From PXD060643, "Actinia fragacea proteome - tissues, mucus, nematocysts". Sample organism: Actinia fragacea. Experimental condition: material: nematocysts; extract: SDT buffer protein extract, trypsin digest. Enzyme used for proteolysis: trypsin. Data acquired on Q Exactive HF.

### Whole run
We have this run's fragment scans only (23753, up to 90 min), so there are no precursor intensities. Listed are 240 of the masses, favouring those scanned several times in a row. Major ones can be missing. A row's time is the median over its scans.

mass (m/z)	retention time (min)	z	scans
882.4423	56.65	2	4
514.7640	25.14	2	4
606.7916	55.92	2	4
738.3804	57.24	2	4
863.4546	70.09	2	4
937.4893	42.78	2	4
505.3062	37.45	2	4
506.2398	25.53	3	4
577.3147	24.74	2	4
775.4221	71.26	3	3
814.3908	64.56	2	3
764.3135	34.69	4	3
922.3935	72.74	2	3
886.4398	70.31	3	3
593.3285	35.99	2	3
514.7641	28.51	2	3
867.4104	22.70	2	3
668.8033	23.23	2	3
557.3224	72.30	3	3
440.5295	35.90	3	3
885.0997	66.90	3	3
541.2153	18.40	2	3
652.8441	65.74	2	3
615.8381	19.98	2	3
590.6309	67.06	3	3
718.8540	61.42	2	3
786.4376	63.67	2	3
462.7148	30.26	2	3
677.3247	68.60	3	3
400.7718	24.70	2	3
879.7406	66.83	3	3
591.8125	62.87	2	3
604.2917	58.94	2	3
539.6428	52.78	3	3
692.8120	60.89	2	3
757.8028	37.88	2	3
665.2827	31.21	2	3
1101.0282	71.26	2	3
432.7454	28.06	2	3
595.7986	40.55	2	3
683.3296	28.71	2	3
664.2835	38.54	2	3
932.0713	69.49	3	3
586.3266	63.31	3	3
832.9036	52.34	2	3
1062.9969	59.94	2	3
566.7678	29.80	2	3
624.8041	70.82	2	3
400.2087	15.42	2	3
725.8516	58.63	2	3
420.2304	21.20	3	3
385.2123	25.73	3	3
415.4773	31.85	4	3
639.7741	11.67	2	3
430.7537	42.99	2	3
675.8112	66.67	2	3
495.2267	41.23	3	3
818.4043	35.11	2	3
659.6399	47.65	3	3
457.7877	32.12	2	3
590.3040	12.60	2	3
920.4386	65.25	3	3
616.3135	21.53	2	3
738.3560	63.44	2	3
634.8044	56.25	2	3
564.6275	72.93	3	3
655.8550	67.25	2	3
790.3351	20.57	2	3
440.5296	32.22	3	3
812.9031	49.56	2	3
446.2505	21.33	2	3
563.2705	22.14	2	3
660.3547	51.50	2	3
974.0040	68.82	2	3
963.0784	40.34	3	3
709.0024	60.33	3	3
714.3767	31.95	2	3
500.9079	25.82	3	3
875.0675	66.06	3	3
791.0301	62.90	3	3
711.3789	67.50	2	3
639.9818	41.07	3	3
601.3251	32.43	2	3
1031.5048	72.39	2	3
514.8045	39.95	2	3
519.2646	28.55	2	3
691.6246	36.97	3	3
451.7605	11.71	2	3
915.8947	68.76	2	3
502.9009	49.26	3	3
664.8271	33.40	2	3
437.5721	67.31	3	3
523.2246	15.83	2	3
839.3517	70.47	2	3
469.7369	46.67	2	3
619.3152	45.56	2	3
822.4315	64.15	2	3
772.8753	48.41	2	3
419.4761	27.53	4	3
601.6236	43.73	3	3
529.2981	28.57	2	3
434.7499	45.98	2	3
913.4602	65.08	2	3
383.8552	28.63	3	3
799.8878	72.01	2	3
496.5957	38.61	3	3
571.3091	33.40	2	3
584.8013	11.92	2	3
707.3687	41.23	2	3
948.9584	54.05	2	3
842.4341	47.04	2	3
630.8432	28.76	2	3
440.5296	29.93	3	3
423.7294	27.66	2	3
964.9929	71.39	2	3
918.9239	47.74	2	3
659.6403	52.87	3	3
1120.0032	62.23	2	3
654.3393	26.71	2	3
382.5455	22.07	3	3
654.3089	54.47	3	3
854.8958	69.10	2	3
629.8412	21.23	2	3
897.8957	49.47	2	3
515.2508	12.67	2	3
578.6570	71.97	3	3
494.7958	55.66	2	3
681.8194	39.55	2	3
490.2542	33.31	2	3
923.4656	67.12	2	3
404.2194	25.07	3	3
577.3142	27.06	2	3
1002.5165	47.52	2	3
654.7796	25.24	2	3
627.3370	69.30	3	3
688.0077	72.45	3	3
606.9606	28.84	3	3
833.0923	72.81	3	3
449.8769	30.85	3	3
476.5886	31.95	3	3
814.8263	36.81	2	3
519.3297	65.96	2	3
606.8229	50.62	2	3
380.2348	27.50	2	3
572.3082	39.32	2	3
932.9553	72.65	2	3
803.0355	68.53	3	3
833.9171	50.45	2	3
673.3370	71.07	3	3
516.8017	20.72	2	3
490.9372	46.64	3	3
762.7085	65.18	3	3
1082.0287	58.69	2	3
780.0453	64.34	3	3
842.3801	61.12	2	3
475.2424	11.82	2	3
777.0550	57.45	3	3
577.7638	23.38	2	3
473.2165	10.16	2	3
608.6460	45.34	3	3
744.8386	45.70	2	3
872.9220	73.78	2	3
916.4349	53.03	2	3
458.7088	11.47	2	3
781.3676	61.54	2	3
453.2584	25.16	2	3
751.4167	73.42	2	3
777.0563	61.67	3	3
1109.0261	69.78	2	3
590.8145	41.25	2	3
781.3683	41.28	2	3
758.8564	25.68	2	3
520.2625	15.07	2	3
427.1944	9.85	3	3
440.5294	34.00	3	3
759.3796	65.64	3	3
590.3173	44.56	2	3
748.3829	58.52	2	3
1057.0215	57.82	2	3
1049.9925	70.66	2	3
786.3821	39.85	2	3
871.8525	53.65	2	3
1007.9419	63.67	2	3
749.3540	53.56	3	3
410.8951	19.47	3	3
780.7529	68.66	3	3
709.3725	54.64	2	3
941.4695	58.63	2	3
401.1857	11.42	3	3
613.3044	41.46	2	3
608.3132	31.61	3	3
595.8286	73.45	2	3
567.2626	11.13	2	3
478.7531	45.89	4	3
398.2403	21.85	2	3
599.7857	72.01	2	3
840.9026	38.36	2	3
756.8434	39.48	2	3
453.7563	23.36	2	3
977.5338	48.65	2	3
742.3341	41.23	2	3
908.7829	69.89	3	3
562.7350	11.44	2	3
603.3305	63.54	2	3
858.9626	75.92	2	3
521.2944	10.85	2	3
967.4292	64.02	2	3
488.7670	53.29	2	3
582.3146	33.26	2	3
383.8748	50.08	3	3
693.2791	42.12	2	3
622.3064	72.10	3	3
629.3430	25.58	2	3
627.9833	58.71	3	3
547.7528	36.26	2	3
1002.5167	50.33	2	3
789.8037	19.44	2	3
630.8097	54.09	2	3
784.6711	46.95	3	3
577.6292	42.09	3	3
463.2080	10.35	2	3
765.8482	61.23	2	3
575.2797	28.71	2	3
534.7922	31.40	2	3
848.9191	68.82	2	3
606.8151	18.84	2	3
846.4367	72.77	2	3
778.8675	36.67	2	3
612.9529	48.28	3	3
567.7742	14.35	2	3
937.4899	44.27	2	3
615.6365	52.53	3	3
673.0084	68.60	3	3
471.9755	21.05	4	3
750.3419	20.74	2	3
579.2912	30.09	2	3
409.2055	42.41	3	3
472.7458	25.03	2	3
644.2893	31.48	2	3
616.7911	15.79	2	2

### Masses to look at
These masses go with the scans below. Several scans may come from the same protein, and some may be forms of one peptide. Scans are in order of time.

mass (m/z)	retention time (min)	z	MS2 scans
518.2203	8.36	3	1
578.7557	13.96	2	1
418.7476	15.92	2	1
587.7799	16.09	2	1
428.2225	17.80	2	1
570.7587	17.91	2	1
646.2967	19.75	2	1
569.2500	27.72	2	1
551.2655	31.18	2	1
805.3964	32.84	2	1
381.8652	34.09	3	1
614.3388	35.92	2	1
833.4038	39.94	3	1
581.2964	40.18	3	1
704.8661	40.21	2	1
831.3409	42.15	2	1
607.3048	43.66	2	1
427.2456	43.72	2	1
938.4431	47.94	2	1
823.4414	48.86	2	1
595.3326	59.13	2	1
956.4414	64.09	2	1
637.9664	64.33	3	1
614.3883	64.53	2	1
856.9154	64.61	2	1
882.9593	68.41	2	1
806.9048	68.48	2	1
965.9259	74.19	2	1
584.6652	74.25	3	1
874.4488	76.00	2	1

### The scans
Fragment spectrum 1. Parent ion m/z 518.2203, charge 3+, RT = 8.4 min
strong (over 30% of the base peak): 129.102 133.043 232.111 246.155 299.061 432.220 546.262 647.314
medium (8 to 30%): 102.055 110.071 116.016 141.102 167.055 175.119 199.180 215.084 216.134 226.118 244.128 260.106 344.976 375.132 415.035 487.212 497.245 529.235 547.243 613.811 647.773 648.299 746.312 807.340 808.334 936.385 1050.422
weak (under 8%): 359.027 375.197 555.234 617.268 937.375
Annotated peaks:
175.12 y1 +R
246.16 y2 +A
375.20 y3 +E
432.22 y4 +G
546.26 y5 +N
647.31 y6 +T
807.34 y7 +C(+57.02)
936.39 y8 +E
1050.42 y9 +N
260.11 b2 +C(+57.02)V
375.13 b3 +D
617.27 b5 +KN
746.31 b6 +E
529.24 y5-NH3
133.04 a1
232.11 a2
216.13 internal-DK-CO
244.13 internal-DK
487.21 internal-DKNE
102.06 imm(E)
Candidate: C(+57.02)VDKNEC(+57.02)TNGEAR (0.99)
From: Fibulin-1-like (LOC116290614, A0A6P8HD15, Actinia tenebrosa)

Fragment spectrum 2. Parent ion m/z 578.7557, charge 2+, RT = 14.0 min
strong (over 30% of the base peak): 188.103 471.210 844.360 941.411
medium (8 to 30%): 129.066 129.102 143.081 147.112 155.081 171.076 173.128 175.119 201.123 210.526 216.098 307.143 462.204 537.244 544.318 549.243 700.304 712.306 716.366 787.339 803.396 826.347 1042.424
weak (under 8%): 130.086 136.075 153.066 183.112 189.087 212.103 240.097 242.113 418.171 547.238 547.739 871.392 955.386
Annotated peaks:
175.12 y1 +R
537.24 y4 +TC(+57.02)T
700.30 y5 +Y
787.34 y6 +S
844.36 y7 +G
941.41 y8 +P
471.21 y8 2+
216.10 b2 +NT
826.35 y7-H2O
462.20 y8-H2O 2+
188.10 a2
155.08 internal-PG
242.11 internal-PGS
136.08 imm(Y)
Candidate: NTPGSYTC(+57.02)TR (0.99)
From: Fibulin-1-like (LOC116290614, A0A6P8HD15, Actinia tenebrosa)

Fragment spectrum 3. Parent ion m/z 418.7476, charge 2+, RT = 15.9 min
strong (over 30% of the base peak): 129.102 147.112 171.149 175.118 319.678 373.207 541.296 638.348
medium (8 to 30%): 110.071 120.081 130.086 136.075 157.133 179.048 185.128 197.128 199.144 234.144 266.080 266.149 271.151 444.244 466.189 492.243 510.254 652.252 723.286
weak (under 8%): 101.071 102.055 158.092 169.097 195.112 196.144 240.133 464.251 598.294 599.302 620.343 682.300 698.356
Annotated peaks:
147.11 y1 +K
373.21 y3 +PE
444.24 y4 +A
541.30 y5 +P
271.15 y5 2+
638.35 y6 +P
319.68 y6 2+
199.14 b2 +VV
129.10 y1-H2O
130.09 y1-NH3
620.34 y6-H2O
171.15 a2
169.10 internal-PA
195.11 internal-PP
197.13 internal-VP
266.15 internal-PPA
492.24 internal-PPAPE
102.06 imm(E)
Candidate: VVPPAPEK (0.99)
From: Sorting nexin-2 (LOC116297462, A0A6P8IA27, Actinia tenebrosa)

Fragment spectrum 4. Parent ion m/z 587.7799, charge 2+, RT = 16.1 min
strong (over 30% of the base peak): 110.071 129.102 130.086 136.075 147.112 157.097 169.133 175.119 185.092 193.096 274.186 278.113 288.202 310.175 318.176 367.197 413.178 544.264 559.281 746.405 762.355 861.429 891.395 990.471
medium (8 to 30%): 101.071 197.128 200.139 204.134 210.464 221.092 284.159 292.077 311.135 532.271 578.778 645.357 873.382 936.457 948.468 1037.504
Annotated peaks:
147.11 y1 +K
204.13 y2 +G
318.18 y3 +N
762.36 y7
891.40 y8 +E
990.47 y9 +V
544.26 y10 2+ +P
185.09 b2 +SP
284.16 b3 +V
129.10 y1-H2O
130.09 y1-NH3
873.38 y8-H2O
157.10 a2
578.78 p-H2O 2+
Candidate: SPVEGC(+57.02)NINGK (0.99)
From: Uncharacterized protein LOC116287167 (LOC116287167, A0A6P8GZS5, Actinia tenebrosa)

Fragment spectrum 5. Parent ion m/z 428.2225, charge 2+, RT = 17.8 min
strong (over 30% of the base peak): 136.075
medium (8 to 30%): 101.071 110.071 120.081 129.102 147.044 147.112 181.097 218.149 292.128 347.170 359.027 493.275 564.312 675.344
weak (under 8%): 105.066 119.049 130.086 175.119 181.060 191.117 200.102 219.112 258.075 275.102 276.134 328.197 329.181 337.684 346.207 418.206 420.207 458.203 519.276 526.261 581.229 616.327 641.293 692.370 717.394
Annotated peaks:
147.11 y1 +K
218.15 y2 +A
346.21 y3 +Q
493.28 y4 +F
564.31 y5 +A
692.37 y6 +Q
292.13 b2 +YQ
129.10 y1-H2O
130.09 y1-NH3
328.20 y3-H2O
329.18 y3-NH3
675.34 y6-NH3
275.10 b2-NH3
191.12 internal-AF-CO
200.10 internal-QA
219.11 internal-AF
276.13 internal-FQ
347.17 internal-QAF
418.21 internal-AFQA
101.07 imm(Q)
120.08 imm(F)
136.08 imm(Y)
Candidate: YQAFQAK (0.99)
From: Fibulin-1-like (LOC116290614, A0A6P8HD15, Actinia tenebrosa)

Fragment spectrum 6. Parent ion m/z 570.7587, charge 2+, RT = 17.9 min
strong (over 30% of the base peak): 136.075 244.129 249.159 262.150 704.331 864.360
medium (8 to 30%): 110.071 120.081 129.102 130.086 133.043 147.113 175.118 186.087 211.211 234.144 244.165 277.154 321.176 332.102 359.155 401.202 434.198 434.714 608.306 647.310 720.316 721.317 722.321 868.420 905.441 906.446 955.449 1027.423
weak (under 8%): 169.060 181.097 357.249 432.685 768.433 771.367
Annotated peaks:
175.12 y1 +R
262.15 y2 +S
434.20 y4 +GD
647.31 y6 +NV
704.33 y7 +G
864.36 y8 +C(+57.02)
432.69 y8 2+
1027.42 y9 +Y
277.15 b2 +IY
249.16 a2
332.10 internal-C(+57.02)GN
359.16 internal-VGDS
133.04 imm(C(cam))
136.08 imm(Y)
Candidate: IYC(+57.02)GNVGDSR (0.99)
From: protein-serine/threonine phosphatase (LOC116287342, A0A6P8HB30, Actinia tenebrosa)

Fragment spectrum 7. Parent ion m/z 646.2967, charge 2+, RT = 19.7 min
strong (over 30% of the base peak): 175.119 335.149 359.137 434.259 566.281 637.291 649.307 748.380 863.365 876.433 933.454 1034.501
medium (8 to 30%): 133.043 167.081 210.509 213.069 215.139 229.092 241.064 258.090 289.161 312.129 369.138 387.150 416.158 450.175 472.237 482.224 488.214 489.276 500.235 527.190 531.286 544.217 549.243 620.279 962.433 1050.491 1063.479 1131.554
Annotated peaks:
175.12 y1 +R
489.28 y4 +SNI
649.31 y5 +C(+57.02)
748.38 y6 +V
876.43 y7 +Q
933.45 y8 +G
1034.50 y9 +T
1131.55 y10 +P
566.28 y10 2+
258.09 b2 +C(+57.02)P
359.14 b3 +T
416.16 b4 +G
544.22 b5 +Q
527.19 b5-NH3
133.04 a1
637.29 p-H2O 2+
Candidate: C(+57.02)PTGQVC(+57.02)SNIR (0.99)
From: Fibulin-1-like (LOC116290614, A0A6P8HD15, Actinia tenebrosa)

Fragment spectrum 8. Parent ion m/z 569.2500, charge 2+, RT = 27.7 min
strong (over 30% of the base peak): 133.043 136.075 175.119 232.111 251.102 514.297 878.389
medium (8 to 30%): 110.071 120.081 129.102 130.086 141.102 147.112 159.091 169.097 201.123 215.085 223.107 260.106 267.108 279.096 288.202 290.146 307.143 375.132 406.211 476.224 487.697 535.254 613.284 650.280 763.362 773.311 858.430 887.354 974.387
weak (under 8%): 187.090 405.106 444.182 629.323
Annotated peaks:
147.11 y1 +K
406.21 y3 +C(+57.02)V
535.25 y4 +E
650.28 y5 +D
763.36 y6 +I
878.39 y7 +D
260.11 b2 +C(+57.02)V
375.13 b3 +D
129.10 y1-H2O
130.09 y1-NH3
133.04 a1
232.11 a2
405.11 internal-DEC(+57.02)
Candidate: C(+57.02)VDIDEC(+57.02)VK (0.99)
From: Fibulin-1-like (LOC116290614, A0A6P8HD15, Actinia tenebrosa)

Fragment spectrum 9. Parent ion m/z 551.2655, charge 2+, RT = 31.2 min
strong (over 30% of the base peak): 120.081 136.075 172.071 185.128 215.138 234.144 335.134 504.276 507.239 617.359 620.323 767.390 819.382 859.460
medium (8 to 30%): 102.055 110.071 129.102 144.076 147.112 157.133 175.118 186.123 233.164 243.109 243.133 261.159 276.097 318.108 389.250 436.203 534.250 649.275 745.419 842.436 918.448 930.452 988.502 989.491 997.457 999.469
Annotated peaks:
147.11 y1 +K
234.14 y2 +S
436.20 y4 +SD
507.24 y5 +A
620.32 y6 +I
767.39 y7 +F
930.45 y8 +Y
172.07 b2 +NG
335.13 b3 +Y
129.10 y1-H2O
318.11 b3-NH3
144.08 a2
157.13 internal-IA-CO
185.13 internal-IA
233.16 internal-FI-CO
261.16 internal-FI
120.08 imm(F)
136.08 imm(Y)
Candidate: NGYFIASDSK (0.99)
From: Fibulin-1-like (LOC116290614, A0A6P8HD15, Actinia tenebrosa)
Apparently also in the isolation window: LENQIDTLR (2+), giving y1 175.12, b2 243.13, y3 389.25, y4 504.28, y5 617.36, y6 745.42, y7 859.46, y8 988.50

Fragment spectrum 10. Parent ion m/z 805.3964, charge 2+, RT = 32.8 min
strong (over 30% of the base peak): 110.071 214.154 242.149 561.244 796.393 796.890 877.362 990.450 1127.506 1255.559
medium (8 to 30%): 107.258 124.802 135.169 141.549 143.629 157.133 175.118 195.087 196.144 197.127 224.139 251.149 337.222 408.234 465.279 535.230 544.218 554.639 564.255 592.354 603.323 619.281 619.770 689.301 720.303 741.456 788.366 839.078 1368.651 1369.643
Annotated peaks:
175.12 y1 +R
561.24 y4 +PC(+57.02)E
689.30 y5 +Q
877.36 y7 +GM
990.45 y8 +L
1127.51 y9 +H
564.26 y9 2+
1255.56 y10 +Q
1368.65 y11 +I
242.15 b2 +QI
544.22 y4-NH3
619.28 y10-H2O 2+
619.77 y10-NH3 2+
224.14 b2-H2O
337.22 b3-H2O
465.28 b4-H2O
603.32 b5-NH3
214.15 a2
796.39 p-H2O 2+
796.89 p-NH3 2+
251.15 internal-HL
110.07 imm(H)
1369.64 y11 iso1
Candidate: QIIQHLGMQPC(+57.02)ER (0.90)
From: Coatomer subunit gamma (LOC116298365, A0A6P8I446, Actinia tenebrosa)

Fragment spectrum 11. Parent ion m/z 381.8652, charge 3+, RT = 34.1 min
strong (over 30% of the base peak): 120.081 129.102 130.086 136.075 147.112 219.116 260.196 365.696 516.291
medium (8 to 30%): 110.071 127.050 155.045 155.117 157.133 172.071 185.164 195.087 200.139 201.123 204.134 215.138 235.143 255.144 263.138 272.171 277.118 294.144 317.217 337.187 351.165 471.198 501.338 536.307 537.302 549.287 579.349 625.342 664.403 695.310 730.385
Annotated peaks:
147.11 y1 +K
260.20 y2 +I
536.31 y4 +FE
337.19 y5 2+ +H
730.39 y6 +G
365.70 y6 2+
172.07 b2 +GN
129.10 y1-H2O
130.09 y1-NH3
155.05 b2-NH3
471.20 internal-GHFE
110.07 imm(H)
120.08 imm(F)
Candidate: GNELGHFEIK (0.99)
From: Fibulin-1-like (LOC116290614, A0A6P8HD15, Actinia tenebrosa)

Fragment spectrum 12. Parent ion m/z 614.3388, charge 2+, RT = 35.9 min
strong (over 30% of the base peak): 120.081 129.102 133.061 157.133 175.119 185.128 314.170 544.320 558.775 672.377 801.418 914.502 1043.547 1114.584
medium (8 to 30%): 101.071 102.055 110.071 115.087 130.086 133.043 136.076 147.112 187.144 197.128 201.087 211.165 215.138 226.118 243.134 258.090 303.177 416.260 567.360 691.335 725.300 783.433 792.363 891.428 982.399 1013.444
Annotated peaks:
175.12 y1 +R
303.18 y2 +Q
416.26 y3 +L
544.32 y4 +Q
672.38 y5 +Q
801.42 y6 +E
914.50 y7 +L
1043.55 y8 +E
1114.58 y9 +A
185.13 b2 +IA
314.17 b3 +E
157.13 a2
201.09 internal-AE
215.14 internal-EL-CO
243.13 internal-EL
101.07 imm(Q)
102.06 imm(E)
Candidate: IAELEQQLQR (0.99)
From: Tropomyosin-like (LOC116304630, A0A6P8IVZ2, Actinia tenebrosa)

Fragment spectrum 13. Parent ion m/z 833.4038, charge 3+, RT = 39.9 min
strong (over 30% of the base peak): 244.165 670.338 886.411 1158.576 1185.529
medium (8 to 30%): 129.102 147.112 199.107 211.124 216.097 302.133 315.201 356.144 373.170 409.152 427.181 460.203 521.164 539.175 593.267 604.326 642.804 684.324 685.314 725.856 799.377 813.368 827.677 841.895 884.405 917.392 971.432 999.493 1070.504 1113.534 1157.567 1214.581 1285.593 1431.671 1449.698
Annotated peaks:
147.11 y1 +K
244.17 y2 +P
315.20 y3 +A
670.34 y6 +PEE
799.38 y7 +E
886.41 y8 +S
999.49 y9 +L
1113.53 y10 +N
1214.58 y11 +T
460.20 b4
685.31 b6 +PQ
813.37 b8 +GA
884.41 b9 +A
971.43 b10 +S
1070.50 b11 +V
1185.53 b12 +D
593.27 b12 2+
642.80 b13 2+ +V
129.10 y1-H2O
199.11 b2-NH3
684.32 b14-H2O 2+
841.90 b17-NH3 2+
216.10 internal-TN
302.13 internal-SVD
356.14 internal-EPE
373.17 internal-KDE
427.18 internal-PEEA
Candidate: SKDEPQGAASVDVTNLSEPEEAPK (0.99)
From: Sorting nexin-2 (LOC116297462, A0A6P8IA27, Actinia tenebrosa)

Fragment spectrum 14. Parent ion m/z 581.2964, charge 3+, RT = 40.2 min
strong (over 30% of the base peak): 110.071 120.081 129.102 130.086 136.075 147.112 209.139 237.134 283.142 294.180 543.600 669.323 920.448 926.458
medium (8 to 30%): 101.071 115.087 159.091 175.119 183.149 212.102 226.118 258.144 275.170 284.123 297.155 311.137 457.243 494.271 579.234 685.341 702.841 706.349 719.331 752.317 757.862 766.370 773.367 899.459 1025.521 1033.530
Annotated peaks:
147.11 y1 +K
275.17 y2 +Q
719.33 y5 +EWE
766.37 y12 2+
543.60 y13 3+ +P
129.10 y1-H2O
130.09 y1-NH3
258.14 y2-NH3
757.86 y12-NH3 2+
183.15 a2
101.07 imm(Q)
159.09 imm(W)
Candidate: LPQAQEEVKEWEQK (0.90)
From: Sorting nexin-2 (LOC116297462, A0A6P8IA27, Actinia tenebrosa)

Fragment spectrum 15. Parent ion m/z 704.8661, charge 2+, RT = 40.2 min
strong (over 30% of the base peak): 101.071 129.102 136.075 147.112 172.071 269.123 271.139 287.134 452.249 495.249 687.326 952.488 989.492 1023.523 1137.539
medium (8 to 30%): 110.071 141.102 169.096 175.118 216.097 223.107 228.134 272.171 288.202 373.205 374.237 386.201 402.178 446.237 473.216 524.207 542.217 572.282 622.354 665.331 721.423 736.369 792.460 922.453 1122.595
Annotated peaks:
147.11 y1 +K
452.25 y4 +AAY
622.35 y6 +AV
721.42 y7 +V
792.46 y8 +A
952.49 y9 +C(+57.02)
1023.52 y10 +A
1122.60 y11 +V
287.13 b3 +ASQ
386.20 b4 +V
129.10 y1-H2O
269.12 b3-H2O
402.18 internal-VAC(+57.02)A
101.07 imm(Q)
136.08 imm(Y)
Candidate: ASQVAC(+57.02)AVAVAAYK (0.99)
From: Xanthine dehydrogenase/oxidase-like isoform X1 (LOC116306789, A0A6P8IZV5, Actinia tenebrosa)

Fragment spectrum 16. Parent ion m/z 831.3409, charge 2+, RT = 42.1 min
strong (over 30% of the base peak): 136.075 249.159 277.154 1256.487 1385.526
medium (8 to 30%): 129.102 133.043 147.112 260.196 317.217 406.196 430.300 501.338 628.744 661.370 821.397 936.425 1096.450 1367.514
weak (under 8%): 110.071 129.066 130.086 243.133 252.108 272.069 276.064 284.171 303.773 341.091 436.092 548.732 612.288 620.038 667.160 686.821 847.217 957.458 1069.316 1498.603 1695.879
Annotated peaks:
147.11 y1 +K
260.20 y2 +I
317.22 y3 +G
430.30 y4 +L
501.34 y5 +A
661.37 y6 +C(+57.02)
821.40 y7 +C(+57.02)
936.43 y8 +D
1096.45 y9 +C(+57.02)
548.73 y9 2+
1256.49 y10 +C(+57.02)
628.74 y10 2+
1385.53 y11 +E
1498.60 y12 +I
277.15 b2 +YI
406.20 b3 +E
129.10 y1-H2O
130.09 y1-NH3
1367.51 y11-H2O
249.16 a2
243.13 internal-IE
276.06 internal-C(+57.02)D
436.09 internal-C(+57.02)C(+57.02)D
133.04 imm(C(cam))
136.08 imm(Y)
Candidate: YIEC(+57.02)C(+57.02)DC(+57.02)C(+57.02)ALGIK (0.99)
From: Fibulin-1-like (LOC116290614, A0A6P8HD15, Actinia tenebrosa)

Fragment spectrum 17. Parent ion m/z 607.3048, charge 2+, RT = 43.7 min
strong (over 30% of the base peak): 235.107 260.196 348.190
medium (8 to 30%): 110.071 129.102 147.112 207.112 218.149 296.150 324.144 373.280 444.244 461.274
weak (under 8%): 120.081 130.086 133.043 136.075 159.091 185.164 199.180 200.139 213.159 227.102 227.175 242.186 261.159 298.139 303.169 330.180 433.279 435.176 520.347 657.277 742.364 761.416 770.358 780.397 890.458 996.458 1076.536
Annotated peaks:
147.11 y1 +K
218.15 y2 +A
444.24 y4 +PE
761.42 y7 +GFL
890.46 y8 +E
1076.54 y9 +W
324.14 b2 +HW
657.28 b5 +EGF
770.36 b6 +L
996.46 b8 +PE
129.10 y1-H2O
130.09 y1-NH3
200.14 y2-H2O
435.18 b3-H2O
296.15 a2
742.36 a6
298.14 internal-PEA
110.07 imm(H)
120.08 imm(F)
159.09 imm(W)
Candidate: HWEGFLPEAK (0.99)
From: Sorting nexin-2 (LOC116297462, A0A6P8IA27, Actinia tenebrosa)

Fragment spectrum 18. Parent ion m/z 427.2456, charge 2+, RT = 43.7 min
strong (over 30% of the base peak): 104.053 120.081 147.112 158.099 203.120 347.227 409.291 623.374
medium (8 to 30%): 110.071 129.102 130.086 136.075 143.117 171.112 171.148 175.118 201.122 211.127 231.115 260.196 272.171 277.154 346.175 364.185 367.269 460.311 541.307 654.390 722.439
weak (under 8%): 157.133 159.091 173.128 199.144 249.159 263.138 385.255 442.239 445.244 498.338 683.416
Annotated peaks:
147.11 y1 +K
260.20 y2 +I
347.23 y3 +S
460.31 y4 +L
623.37 y5 +Y
722.44 y6 +V
231.12 b2 +MV
129.10 y1-H2O
130.09 y1-NH3
203.12 a2
173.13 internal-LS-CO
201.12 internal-LS
249.16 internal-YL-CO
263.14 internal-VY
277.15 internal-YL
346.18 internal-YLS-H2O
364.19 internal-YLS
104.05 imm(M)
136.08 imm(Y)
Candidate: MVYLSIK (0.99)
From: Coatomer subunit gamma (LOC116298365, A0A6P8I446, Actinia tenebrosa)

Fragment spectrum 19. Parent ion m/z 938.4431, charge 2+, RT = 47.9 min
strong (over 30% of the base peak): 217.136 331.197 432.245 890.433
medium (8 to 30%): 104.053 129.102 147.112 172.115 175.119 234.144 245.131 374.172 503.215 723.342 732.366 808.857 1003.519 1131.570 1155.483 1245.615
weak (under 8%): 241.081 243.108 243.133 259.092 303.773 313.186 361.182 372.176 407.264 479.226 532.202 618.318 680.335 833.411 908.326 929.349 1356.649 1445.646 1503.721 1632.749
Annotated peaks:
147.11 y1 +K
234.14 y2 +S
331.20 y3 +P
432.25 y4 +T
618.32 y5 +W
732.37 y6 +N
833.41 y7 +T
890.43 y8 +G
1003.52 y9 +L
1131.57 y10 +Q
1245.62 y11 +N
245.13 b2 +ML
374.17 b3 +E
503.22 b4 +E
129.10 y1-H2O
313.19 y3-H2O
1356.65 y12-NH3
217.14 a2
241.08 internal-EE-H2O
243.11 internal-QN
243.13 internal-LE
259.09 internal-EE
372.18 internal-LEE
104.05 imm(M)
Candidate: MLEEQNQLGTNWTPSK (0.90)
From: deoxyhypusine synthase (LOC116304187, A0A6P8IU72, Actinia tenebrosa)

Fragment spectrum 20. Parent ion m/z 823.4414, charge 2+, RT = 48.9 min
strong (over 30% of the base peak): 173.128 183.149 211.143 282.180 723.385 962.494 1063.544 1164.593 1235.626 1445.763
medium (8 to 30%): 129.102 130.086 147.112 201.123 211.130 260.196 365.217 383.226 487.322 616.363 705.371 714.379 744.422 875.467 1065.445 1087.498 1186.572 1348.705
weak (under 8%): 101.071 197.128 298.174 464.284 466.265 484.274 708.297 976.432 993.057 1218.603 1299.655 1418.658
Annotated peaks:
147.11 y1 +K
260.20 y2 +I
487.32 y4 +QV
616.36 y5 +E
744.42 y6 +Q
875.47 y7 +M
962.49 y8 +S
1063.54 y9 +T
1164.59 y10 +T
1235.63 y11 +A
1348.71 y12 +L
1445.76 y13 +P
723.39 y13 2+
201.12 b2 +TV
298.17 b3 +P
129.10 y1-H2O
130.09 y1-NH3
1218.60 y11-NH3
714.38 y13-H2O 2+
464.28 b5-H2O
173.13 a2
183.15 internal-PL-CO
197.13 internal-VP
211.14 internal-PL
282.18 internal-PLA
383.23 internal-PLAT
484.27 internal-PLATT
101.07 imm(Q)
Candidate: TVPLATTSMQEQVIK (0.99)
From: Coatomer subunit gamma (LOC116298365, A0A6P8I446, Actinia tenebrosa)

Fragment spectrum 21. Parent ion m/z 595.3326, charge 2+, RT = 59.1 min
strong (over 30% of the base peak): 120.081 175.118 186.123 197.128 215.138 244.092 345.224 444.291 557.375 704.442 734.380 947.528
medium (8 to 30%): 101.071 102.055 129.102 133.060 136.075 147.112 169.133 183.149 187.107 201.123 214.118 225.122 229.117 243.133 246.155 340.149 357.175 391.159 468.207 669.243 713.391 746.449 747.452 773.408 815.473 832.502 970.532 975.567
Annotated peaks:
175.12 y1 +R
246.16 y2 +A
345.22 y3 +V
444.29 y4 +V
557.38 y5 +L
704.44 y6 +F
832.50 y7 +Q
947.53 y8 +D
243.13 b2 +EI
815.47 y7-NH3
225.12 b2-H2O
340.15 b3-H2O
468.21 b4-H2O
102.06 a1
215.14 a2
201.12 internal-ID-CO
229.12 internal-ID
244.09 internal-DQ
357.18 internal-IDQ
391.16 internal-DQF
101.07 imm(Q)
120.08 imm(F)
Candidate: EIDQFLVVAR (0.99)
From: Metastasis-associated protein MTA3-like isoform X1 (LOC116291109, A0A6P8HGJ9, Actinia tenebrosa)

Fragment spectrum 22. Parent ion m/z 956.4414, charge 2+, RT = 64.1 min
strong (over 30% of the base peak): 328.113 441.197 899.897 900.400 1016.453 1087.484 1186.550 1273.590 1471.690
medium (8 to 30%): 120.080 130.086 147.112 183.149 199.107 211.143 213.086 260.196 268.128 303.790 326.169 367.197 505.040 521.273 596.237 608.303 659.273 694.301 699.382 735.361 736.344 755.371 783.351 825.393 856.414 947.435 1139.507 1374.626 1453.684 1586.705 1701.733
Annotated peaks:
147.11 y1 +K
260.20 y2 +L
521.27 y4 +C(+57.02)T
608.30 y5 +S
755.37 y6 +F
856.41 y7 +T
1016.45 y8 +C(+57.02)
1087.48 y9 +A
1186.55 y10 +V
1273.59 y11 +S
1374.63 y12 +T
1471.69 y13 +P
736.34 y13 2+
1586.71 y14 +D
1701.73 y15 +D
899.90 y16 2+ +P
211.14 b2 +LP
326.17 b3 +D
441.20 b4 +D
825.39 b8
130.09 y1-NH3
1453.68 y13-H2O
1139.51 b11-H2O
183.15 a2
947.44 p-H2O 2+
199.11 internal-PT
213.09 internal-PD
328.11 internal-PDD
120.08 imm(F)
900.40 y16 2+ iso1
Candidate: LPDDPTSVAC(+57.02)TFSC(+57.02)TLK (0.99)
From: Coatomer subunit gamma (LOC116298365, A0A6P8I446, Actinia tenebrosa)

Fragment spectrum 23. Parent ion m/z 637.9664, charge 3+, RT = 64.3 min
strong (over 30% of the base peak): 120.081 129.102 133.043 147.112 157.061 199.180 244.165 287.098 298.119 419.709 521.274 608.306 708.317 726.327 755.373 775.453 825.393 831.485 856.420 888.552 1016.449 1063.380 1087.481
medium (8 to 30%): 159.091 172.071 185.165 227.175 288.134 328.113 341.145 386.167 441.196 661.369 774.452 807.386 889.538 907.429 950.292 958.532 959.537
The same neutral mass as scan 22, at another charge and at about the same time. Shared peaks include scan 22's b8, y1, y4, y5, y6, y7, y8 and y9.
Annotated peaks:
147.11 y1 +K
521.27 y4 +C(+57.02)TL
608.31 y5 +S
755.37 y6 +F
856.42 y7 +T
1016.45 y8 +C(+57.02)
1087.48 y9 +A
441.20 b4
726.33 b7 +PTS
825.39 b8 +V
129.10 y1-H2O
419.71 y7-H2O 2+
708.32 b7-H2O
807.39 b8-H2O
328.11 internal-PDD
120.08 imm(F)
133.04 imm(C(cam))
Candidate: LPDDPTSVAC(+57.02)TFSC(+57.02)TLK (0.99)
From: Coatomer subunit gamma (LOC116298365, A0A6P8I446, Actinia tenebrosa)
Apparently also in the isolation window: GNDVIIMLVGNK (2+), giving b2 172.07, b3 287.10, b4 386.17, y6 661.37, y7 774.45

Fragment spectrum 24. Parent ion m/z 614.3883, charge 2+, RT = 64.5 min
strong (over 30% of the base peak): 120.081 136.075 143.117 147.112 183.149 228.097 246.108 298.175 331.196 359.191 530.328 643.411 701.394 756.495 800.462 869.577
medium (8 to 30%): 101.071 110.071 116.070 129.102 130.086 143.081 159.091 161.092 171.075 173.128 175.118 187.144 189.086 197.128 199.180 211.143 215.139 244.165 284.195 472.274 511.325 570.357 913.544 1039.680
Annotated peaks:
147.11 y1 +K
530.33 y6
643.41 y7 +L
756.50 y8 +I
869.58 y9 +I
1039.68 y11 +GL
189.09 b2 +ST
246.11 b3 +G
359.19 b4 +L
472.27 b5 +I
129.10 y1-H2O
130.09 y1-NH3
171.08 b2-H2O
228.10 b3-H2O
161.09 a2
331.20 a4
284.20 internal-GLI
Candidate: STGLIILGGGLVK (0.99)
From: deoxyhypusine synthase (LOC116304187, A0A6P8IU72, Actinia tenebrosa)

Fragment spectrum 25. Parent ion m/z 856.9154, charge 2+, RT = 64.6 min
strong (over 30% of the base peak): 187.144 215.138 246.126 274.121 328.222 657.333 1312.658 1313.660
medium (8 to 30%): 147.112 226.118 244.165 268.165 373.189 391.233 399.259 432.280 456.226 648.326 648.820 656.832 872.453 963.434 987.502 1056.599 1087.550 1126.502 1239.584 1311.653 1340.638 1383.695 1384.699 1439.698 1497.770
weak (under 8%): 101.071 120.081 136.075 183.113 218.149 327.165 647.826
Annotated peaks:
147.11 y1 +K
244.17 y2 +P
391.23 y3 +F
963.43 y8
1126.50 y9 +Y
1239.58 y10 +L
1340.64 y11 +T
1439.70 y12 +V
274.12 b2 +C(+57.02)L
373.19 b3 +V
456.23 b4-H2O
246.13 a2
120.08 imm(F)
136.08 imm(Y)
Candidate: C(+57.02)LVTLYNEAEEFPK (0.99)
From: Metastasis-associated protein MTA3-like isoform X1 (LOC116291109, A0A6P8HGJ9, Actinia tenebrosa)
Apparently also in the isolation window: TILAPQTNFYETLAK (2+), giving b2 215.14, y2 218.15, b3 328.22, b4 399.26, y4 432.28, y11 1311.65

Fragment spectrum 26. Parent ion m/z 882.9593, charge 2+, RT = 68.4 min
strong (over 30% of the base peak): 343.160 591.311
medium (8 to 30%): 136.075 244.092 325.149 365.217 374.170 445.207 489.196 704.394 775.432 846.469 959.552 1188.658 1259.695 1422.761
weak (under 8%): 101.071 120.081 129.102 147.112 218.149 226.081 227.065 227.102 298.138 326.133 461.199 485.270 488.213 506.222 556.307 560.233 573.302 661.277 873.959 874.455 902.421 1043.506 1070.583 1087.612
Annotated peaks:
147.11 y1 +K
218.15 y2 +A
365.22 y3 +F
591.31 y5 +PE
704.39 y6 +I
775.43 y7 +A
846.47 y8 +A
959.55 y9 +L
1087.61 y10 +Q
1188.66 y11 +T
1259.70 y12 +A
1422.76 y13 +Y
244.09 b2 +QD
343.16 b3 +V
506.22 b4 +Y
129.10 y1-H2O
573.30 y5-H2O
1070.58 y10-NH3
226.08 b2-H2O
227.07 b2-NH3
325.15 b3-H2O
326.13 b3-NH3
488.21 b4-H2O
489.20 b4-NH3
560.23 b5-NH3
661.28 b6-NH3
902.42 b8-NH3
1043.51 b10-H2O
101.07 a1
873.96 p-H2O 2+
227.10 internal-PE
374.17 internal-PEF
445.21 internal-PEFA
120.08 imm(F)
136.08 imm(Y)
874.46 p-H2O 2+ iso1
Candidate: QDVYATQLAAIPEFAK (0.99)
From: Coatomer subunit gamma (LOC116298365, A0A6P8I446, Actinia tenebrosa)

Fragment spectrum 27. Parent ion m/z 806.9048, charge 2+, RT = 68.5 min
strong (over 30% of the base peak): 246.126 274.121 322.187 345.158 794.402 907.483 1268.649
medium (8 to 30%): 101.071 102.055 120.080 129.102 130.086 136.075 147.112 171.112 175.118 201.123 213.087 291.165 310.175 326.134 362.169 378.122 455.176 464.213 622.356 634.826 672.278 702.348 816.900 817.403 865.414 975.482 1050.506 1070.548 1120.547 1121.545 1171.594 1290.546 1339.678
Annotated peaks:
147.11 y1 +K
291.17 y3 +SG
622.36 y6 +FAL
794.40 y8 +GD
907.48 y9 +L
1070.55 y10 +Y
1171.59 y11 +T
1268.65 y12 +P
634.83 y12 2+
1339.68 y13 +A
274.12 b2 +C(+57.02)L
345.16 b3 +A
129.10 y1-H2O
130.09 y1-NH3
246.13 a2
171.11 internal-LG
201.12 internal-LS
362.17 internal-PTY
120.08 imm(F)
136.08 imm(Y)
Candidate: C(+57.02)LAPTYLGDFALSGK (0.99)
From: deoxyhypusine synthase (LOC116304187, A0A6P8IU72, Actinia tenebrosa)

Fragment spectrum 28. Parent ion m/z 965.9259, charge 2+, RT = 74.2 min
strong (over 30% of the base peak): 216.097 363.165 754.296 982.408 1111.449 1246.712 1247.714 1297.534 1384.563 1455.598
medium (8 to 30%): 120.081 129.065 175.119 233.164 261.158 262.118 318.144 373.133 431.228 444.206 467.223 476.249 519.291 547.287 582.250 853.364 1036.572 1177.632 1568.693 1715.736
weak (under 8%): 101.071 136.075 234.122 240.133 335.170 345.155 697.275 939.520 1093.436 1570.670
Annotated peaks:
175.12 y1 +R
467.22 y3 +YE
582.25 y4 +D
697.28 y5 +D
754.30 y6 +G
853.36 y7 +V
982.41 y8 +E
1111.45 y9 +E
1297.53 y10 +W
1384.56 y11 +S
1455.60 y12 +A
1568.69 y13 +L
1715.74 y14 +F
216.10 b2 +TN
363.17 b3 +F
476.25 b4 +L
547.29 b5 +A
1093.44 y9-H2O
345.16 b3-H2O
335.17 a3
519.29 a5
233.16 internal-FL-CO
234.12 internal-NF-CO
261.16 internal-FL
262.12 internal-NF
120.08 imm(F)
136.08 imm(Y)
Candidate: TNFLASWEEVGDDYER (0.99)
From: Coatomer subunit gamma (LOC116298365, A0A6P8I446, Actinia tenebrosa)
Apparently also in the isolation window: AGEDVAPAAITPSMSHIPLPPSELPLAGR (3+), giving b2 129.07, b4 373.13, y9 939.52, y10 1036.57, y12 1246.71

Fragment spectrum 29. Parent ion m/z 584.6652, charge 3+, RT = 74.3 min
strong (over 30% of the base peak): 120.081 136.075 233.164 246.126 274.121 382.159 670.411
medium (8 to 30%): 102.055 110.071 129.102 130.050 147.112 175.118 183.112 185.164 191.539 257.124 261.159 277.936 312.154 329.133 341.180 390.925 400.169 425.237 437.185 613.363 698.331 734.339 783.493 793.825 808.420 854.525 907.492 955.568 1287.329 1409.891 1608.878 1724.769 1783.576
Annotated peaks:
147.11 y1 +K
670.41 y6
783.49 y7 +L
854.53 y8 +A
955.57 y9 +T
698.33 b6
129.10 y1-H2O
102.06 imm(E)
Candidate: TPEEQIVTALPDVLVK (0.90)
From: protein-serine/threonine phosphatase (LOC116287342, A0A6P8HB30, Actinia tenebrosa)

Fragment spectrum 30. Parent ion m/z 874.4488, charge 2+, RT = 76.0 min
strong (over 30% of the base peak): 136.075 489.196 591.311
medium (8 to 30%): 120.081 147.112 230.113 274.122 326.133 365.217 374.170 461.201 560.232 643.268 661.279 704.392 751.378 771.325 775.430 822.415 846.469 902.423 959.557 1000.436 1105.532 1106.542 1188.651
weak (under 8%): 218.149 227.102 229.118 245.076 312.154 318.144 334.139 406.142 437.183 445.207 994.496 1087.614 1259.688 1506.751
Compared with scan 26, this peptide measures about 17.02 Da lighter. Shared peaks include scan 26's y5, y6, y7, y8, y9, y10, y11 and y12. Shifted by that mass: scan 26's b3 to 326.13, b4 to 489.20.
Annotated peaks:
147.11 y1 +K
218.15 y2 +A
365.22 y3 +F
591.31 y5 +PE
704.39 y6 +I
775.43 y7 +A
846.47 y8 +A
959.56 y9 +L
1087.61 y10 +Q
1188.65 y11 +T
1259.69 y12 +A
326.13 b3 +(-17.03)-QDV
489.20 b4 +Y
560.23 b5 +A
661.28 b6 +T
902.42 b8 +QL
643.27 b6-H2O
771.33 b7-H2O
461.20 a4
227.10 internal-PE
230.11 internal-TQ
374.17 internal-PEF
445.21 internal-PEFA
120.08 imm(F)
136.08 imm(Y)
Candidate: (-17.03)-QDVYATQLAAIPEFAK (0.99)
From: Coatomer subunit gamma (LOC116298365, A0A6P8I446, Actinia tenebrosa)

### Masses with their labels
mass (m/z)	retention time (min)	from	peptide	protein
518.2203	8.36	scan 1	C(+57.02)VDKNEC(+57.02)TNGEAR	Fibulin-1-like (A0A6P8HD15)
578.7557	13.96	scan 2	NTPGSYTC(+57.02)TR	Fibulin-1-like (A0A6P8HD15)
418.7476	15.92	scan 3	VVPPAPEK	Sorting nexin-2 (A0A6P8IA27)
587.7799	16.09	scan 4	SPVEGC(+57.02)NINGK	Uncharacterized protein LOC116287167 (A0A6P8GZS5)
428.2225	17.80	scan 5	YQAFQAK	Fibulin-1-like (A0A6P8HD15)
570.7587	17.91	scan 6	IYC(+57.02)GNVGDSR	protein-serine/threonine phosphatase (A0A6P8HB30)
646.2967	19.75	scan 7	C(+57.02)PTGQVC(+57.02)SNIR	Fibulin-1-like (A0A6P8HD15)
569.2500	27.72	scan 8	C(+57.02)VDIDEC(+57.02)VK	Fibulin-1-like (A0A6P8HD15)
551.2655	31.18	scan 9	NGYFIASDSK	Fibulin-1-like (A0A6P8HD15)
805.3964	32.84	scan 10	QIIQHLGMQPC(+57.02)ER	Coatomer subunit gamma (A0A6P8I446)
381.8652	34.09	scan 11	GNELGHFEIK	Fibulin-1-like (A0A6P8HD15)
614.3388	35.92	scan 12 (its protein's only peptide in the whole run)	IAELEQQLQR	Tropomyosin-like (A0A6P8IVZ2) (rests on one peptide)
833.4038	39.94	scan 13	SKDEPQGAASVDVTNLSEPEEAPK	Sorting nexin-2 (A0A6P8IA27)
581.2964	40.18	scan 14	LPQAQEEVKEWEQK	Sorting nexin-2 (A0A6P8IA27)
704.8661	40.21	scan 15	ASQVAC(+57.02)AVAVAAYK	Xanthine dehydrogenase/oxidase-like isoform X1 (A0A6P8IZV5)
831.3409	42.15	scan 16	YIEC(+57.02)C(+57.02)DC(+57.02)C(+57.02)ALGIK	Fibulin-1-like (A0A6P8HD15)
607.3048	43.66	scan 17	HWEGFLPEAK	Sorting nexin-2 (A0A6P8IA27)
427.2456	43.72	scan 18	MVYLSIK	Coatomer subunit gamma (A0A6P8I446)
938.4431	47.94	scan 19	MLEEQNQLGTNWTPSK	deoxyhypusine synthase (A0A6P8IU72)
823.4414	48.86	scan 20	TVPLATTSMQEQVIK	Coatomer subunit gamma (A0A6P8I446)
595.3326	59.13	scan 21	EIDQFLVVAR	Metastasis-associated protein MTA3-like isoform X1 (A0A6P8HGJ9)
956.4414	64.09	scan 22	LPDDPTSVAC(+57.02)TFSC(+57.02)TLK	Coatomer subunit gamma (A0A6P8I446)
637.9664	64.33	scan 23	LPDDPTSVAC(+57.02)TFSC(+57.02)TLK	Coatomer subunit gamma (A0A6P8I446)
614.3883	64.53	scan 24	STGLIILGGGLVK	deoxyhypusine synthase (A0A6P8IU72)
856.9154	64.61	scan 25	C(+57.02)LVTLYNEAEEFPK	Metastasis-associated protein MTA3-like isoform X1 (A0A6P8HGJ9)
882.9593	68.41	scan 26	QDVYATQLAAIPEFAK	Coatomer subunit gamma (A0A6P8I446)
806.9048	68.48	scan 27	C(+57.02)LAPTYLGDFALSGK	deoxyhypusine synthase (A0A6P8IU72)
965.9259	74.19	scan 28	TNFLASWEEVGDDYER	Coatomer subunit gamma (A0A6P8I446)
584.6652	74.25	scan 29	TPEEQIVTALPDVLVK	protein-serine/threonine phosphatase (A0A6P8HB30)
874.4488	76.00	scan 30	(-17.03)-QDVYATQLAAIPEFAK	Coatomer subunit gamma (A0A6P8I446)

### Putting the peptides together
- Scans 1, 2, 5, 7, 8, 9, 11 and 16: 8 peptides of Fibulin-1-like (LOC116290614, A0A6P8HD15, Actinia tenebrosa). These scans cover residues 97-103, 117-129, 209-218, 402-414, 423-432, 535-543, 593-603 and 966-975 of its 1026 residues.
- Scans 3, 13, 14 and 17: 4 peptides of Sorting nexin-2 (LOC116297462, A0A6P8IA27, Actinia tenebrosa). These scans cover residues 68-91, 178-185, 417-430 and 481-490 of its 493 residues.
- Scans 6 and 29: 2 peptides of protein-serine/threonine phosphatase (LOC116287342, A0A6P8HB30, Actinia tenebrosa). These scans cover residues 129-138 and 199-214 of its 318 residues.
- Scans 10, 18, 20, 22, 23, 26, 28 and 30: 6 peptides of Coatomer subunit gamma (LOC116298365, A0A6P8I446, Actinia tenebrosa). These scans cover residues 87-93, 579-593, 617-632, 720-736, 777-792 and 810-822 of its 881 residues.
- Scans 19, 24 and 27: 3 peptides of deoxyhypusine synthase (LOC116304187, A0A6P8IU72, Actinia tenebrosa). These scans cover residues 139-153, 187-202 and 272-284 of its 356 residues.
- Scans 21 and 25: 2 peptides of Metastasis-associated protein MTA3-like isoform X1 (LOC116291109, A0A6P8HGJ9, Actinia tenebrosa). These scans cover residues 112-125 and 195-204 of its 926 residues.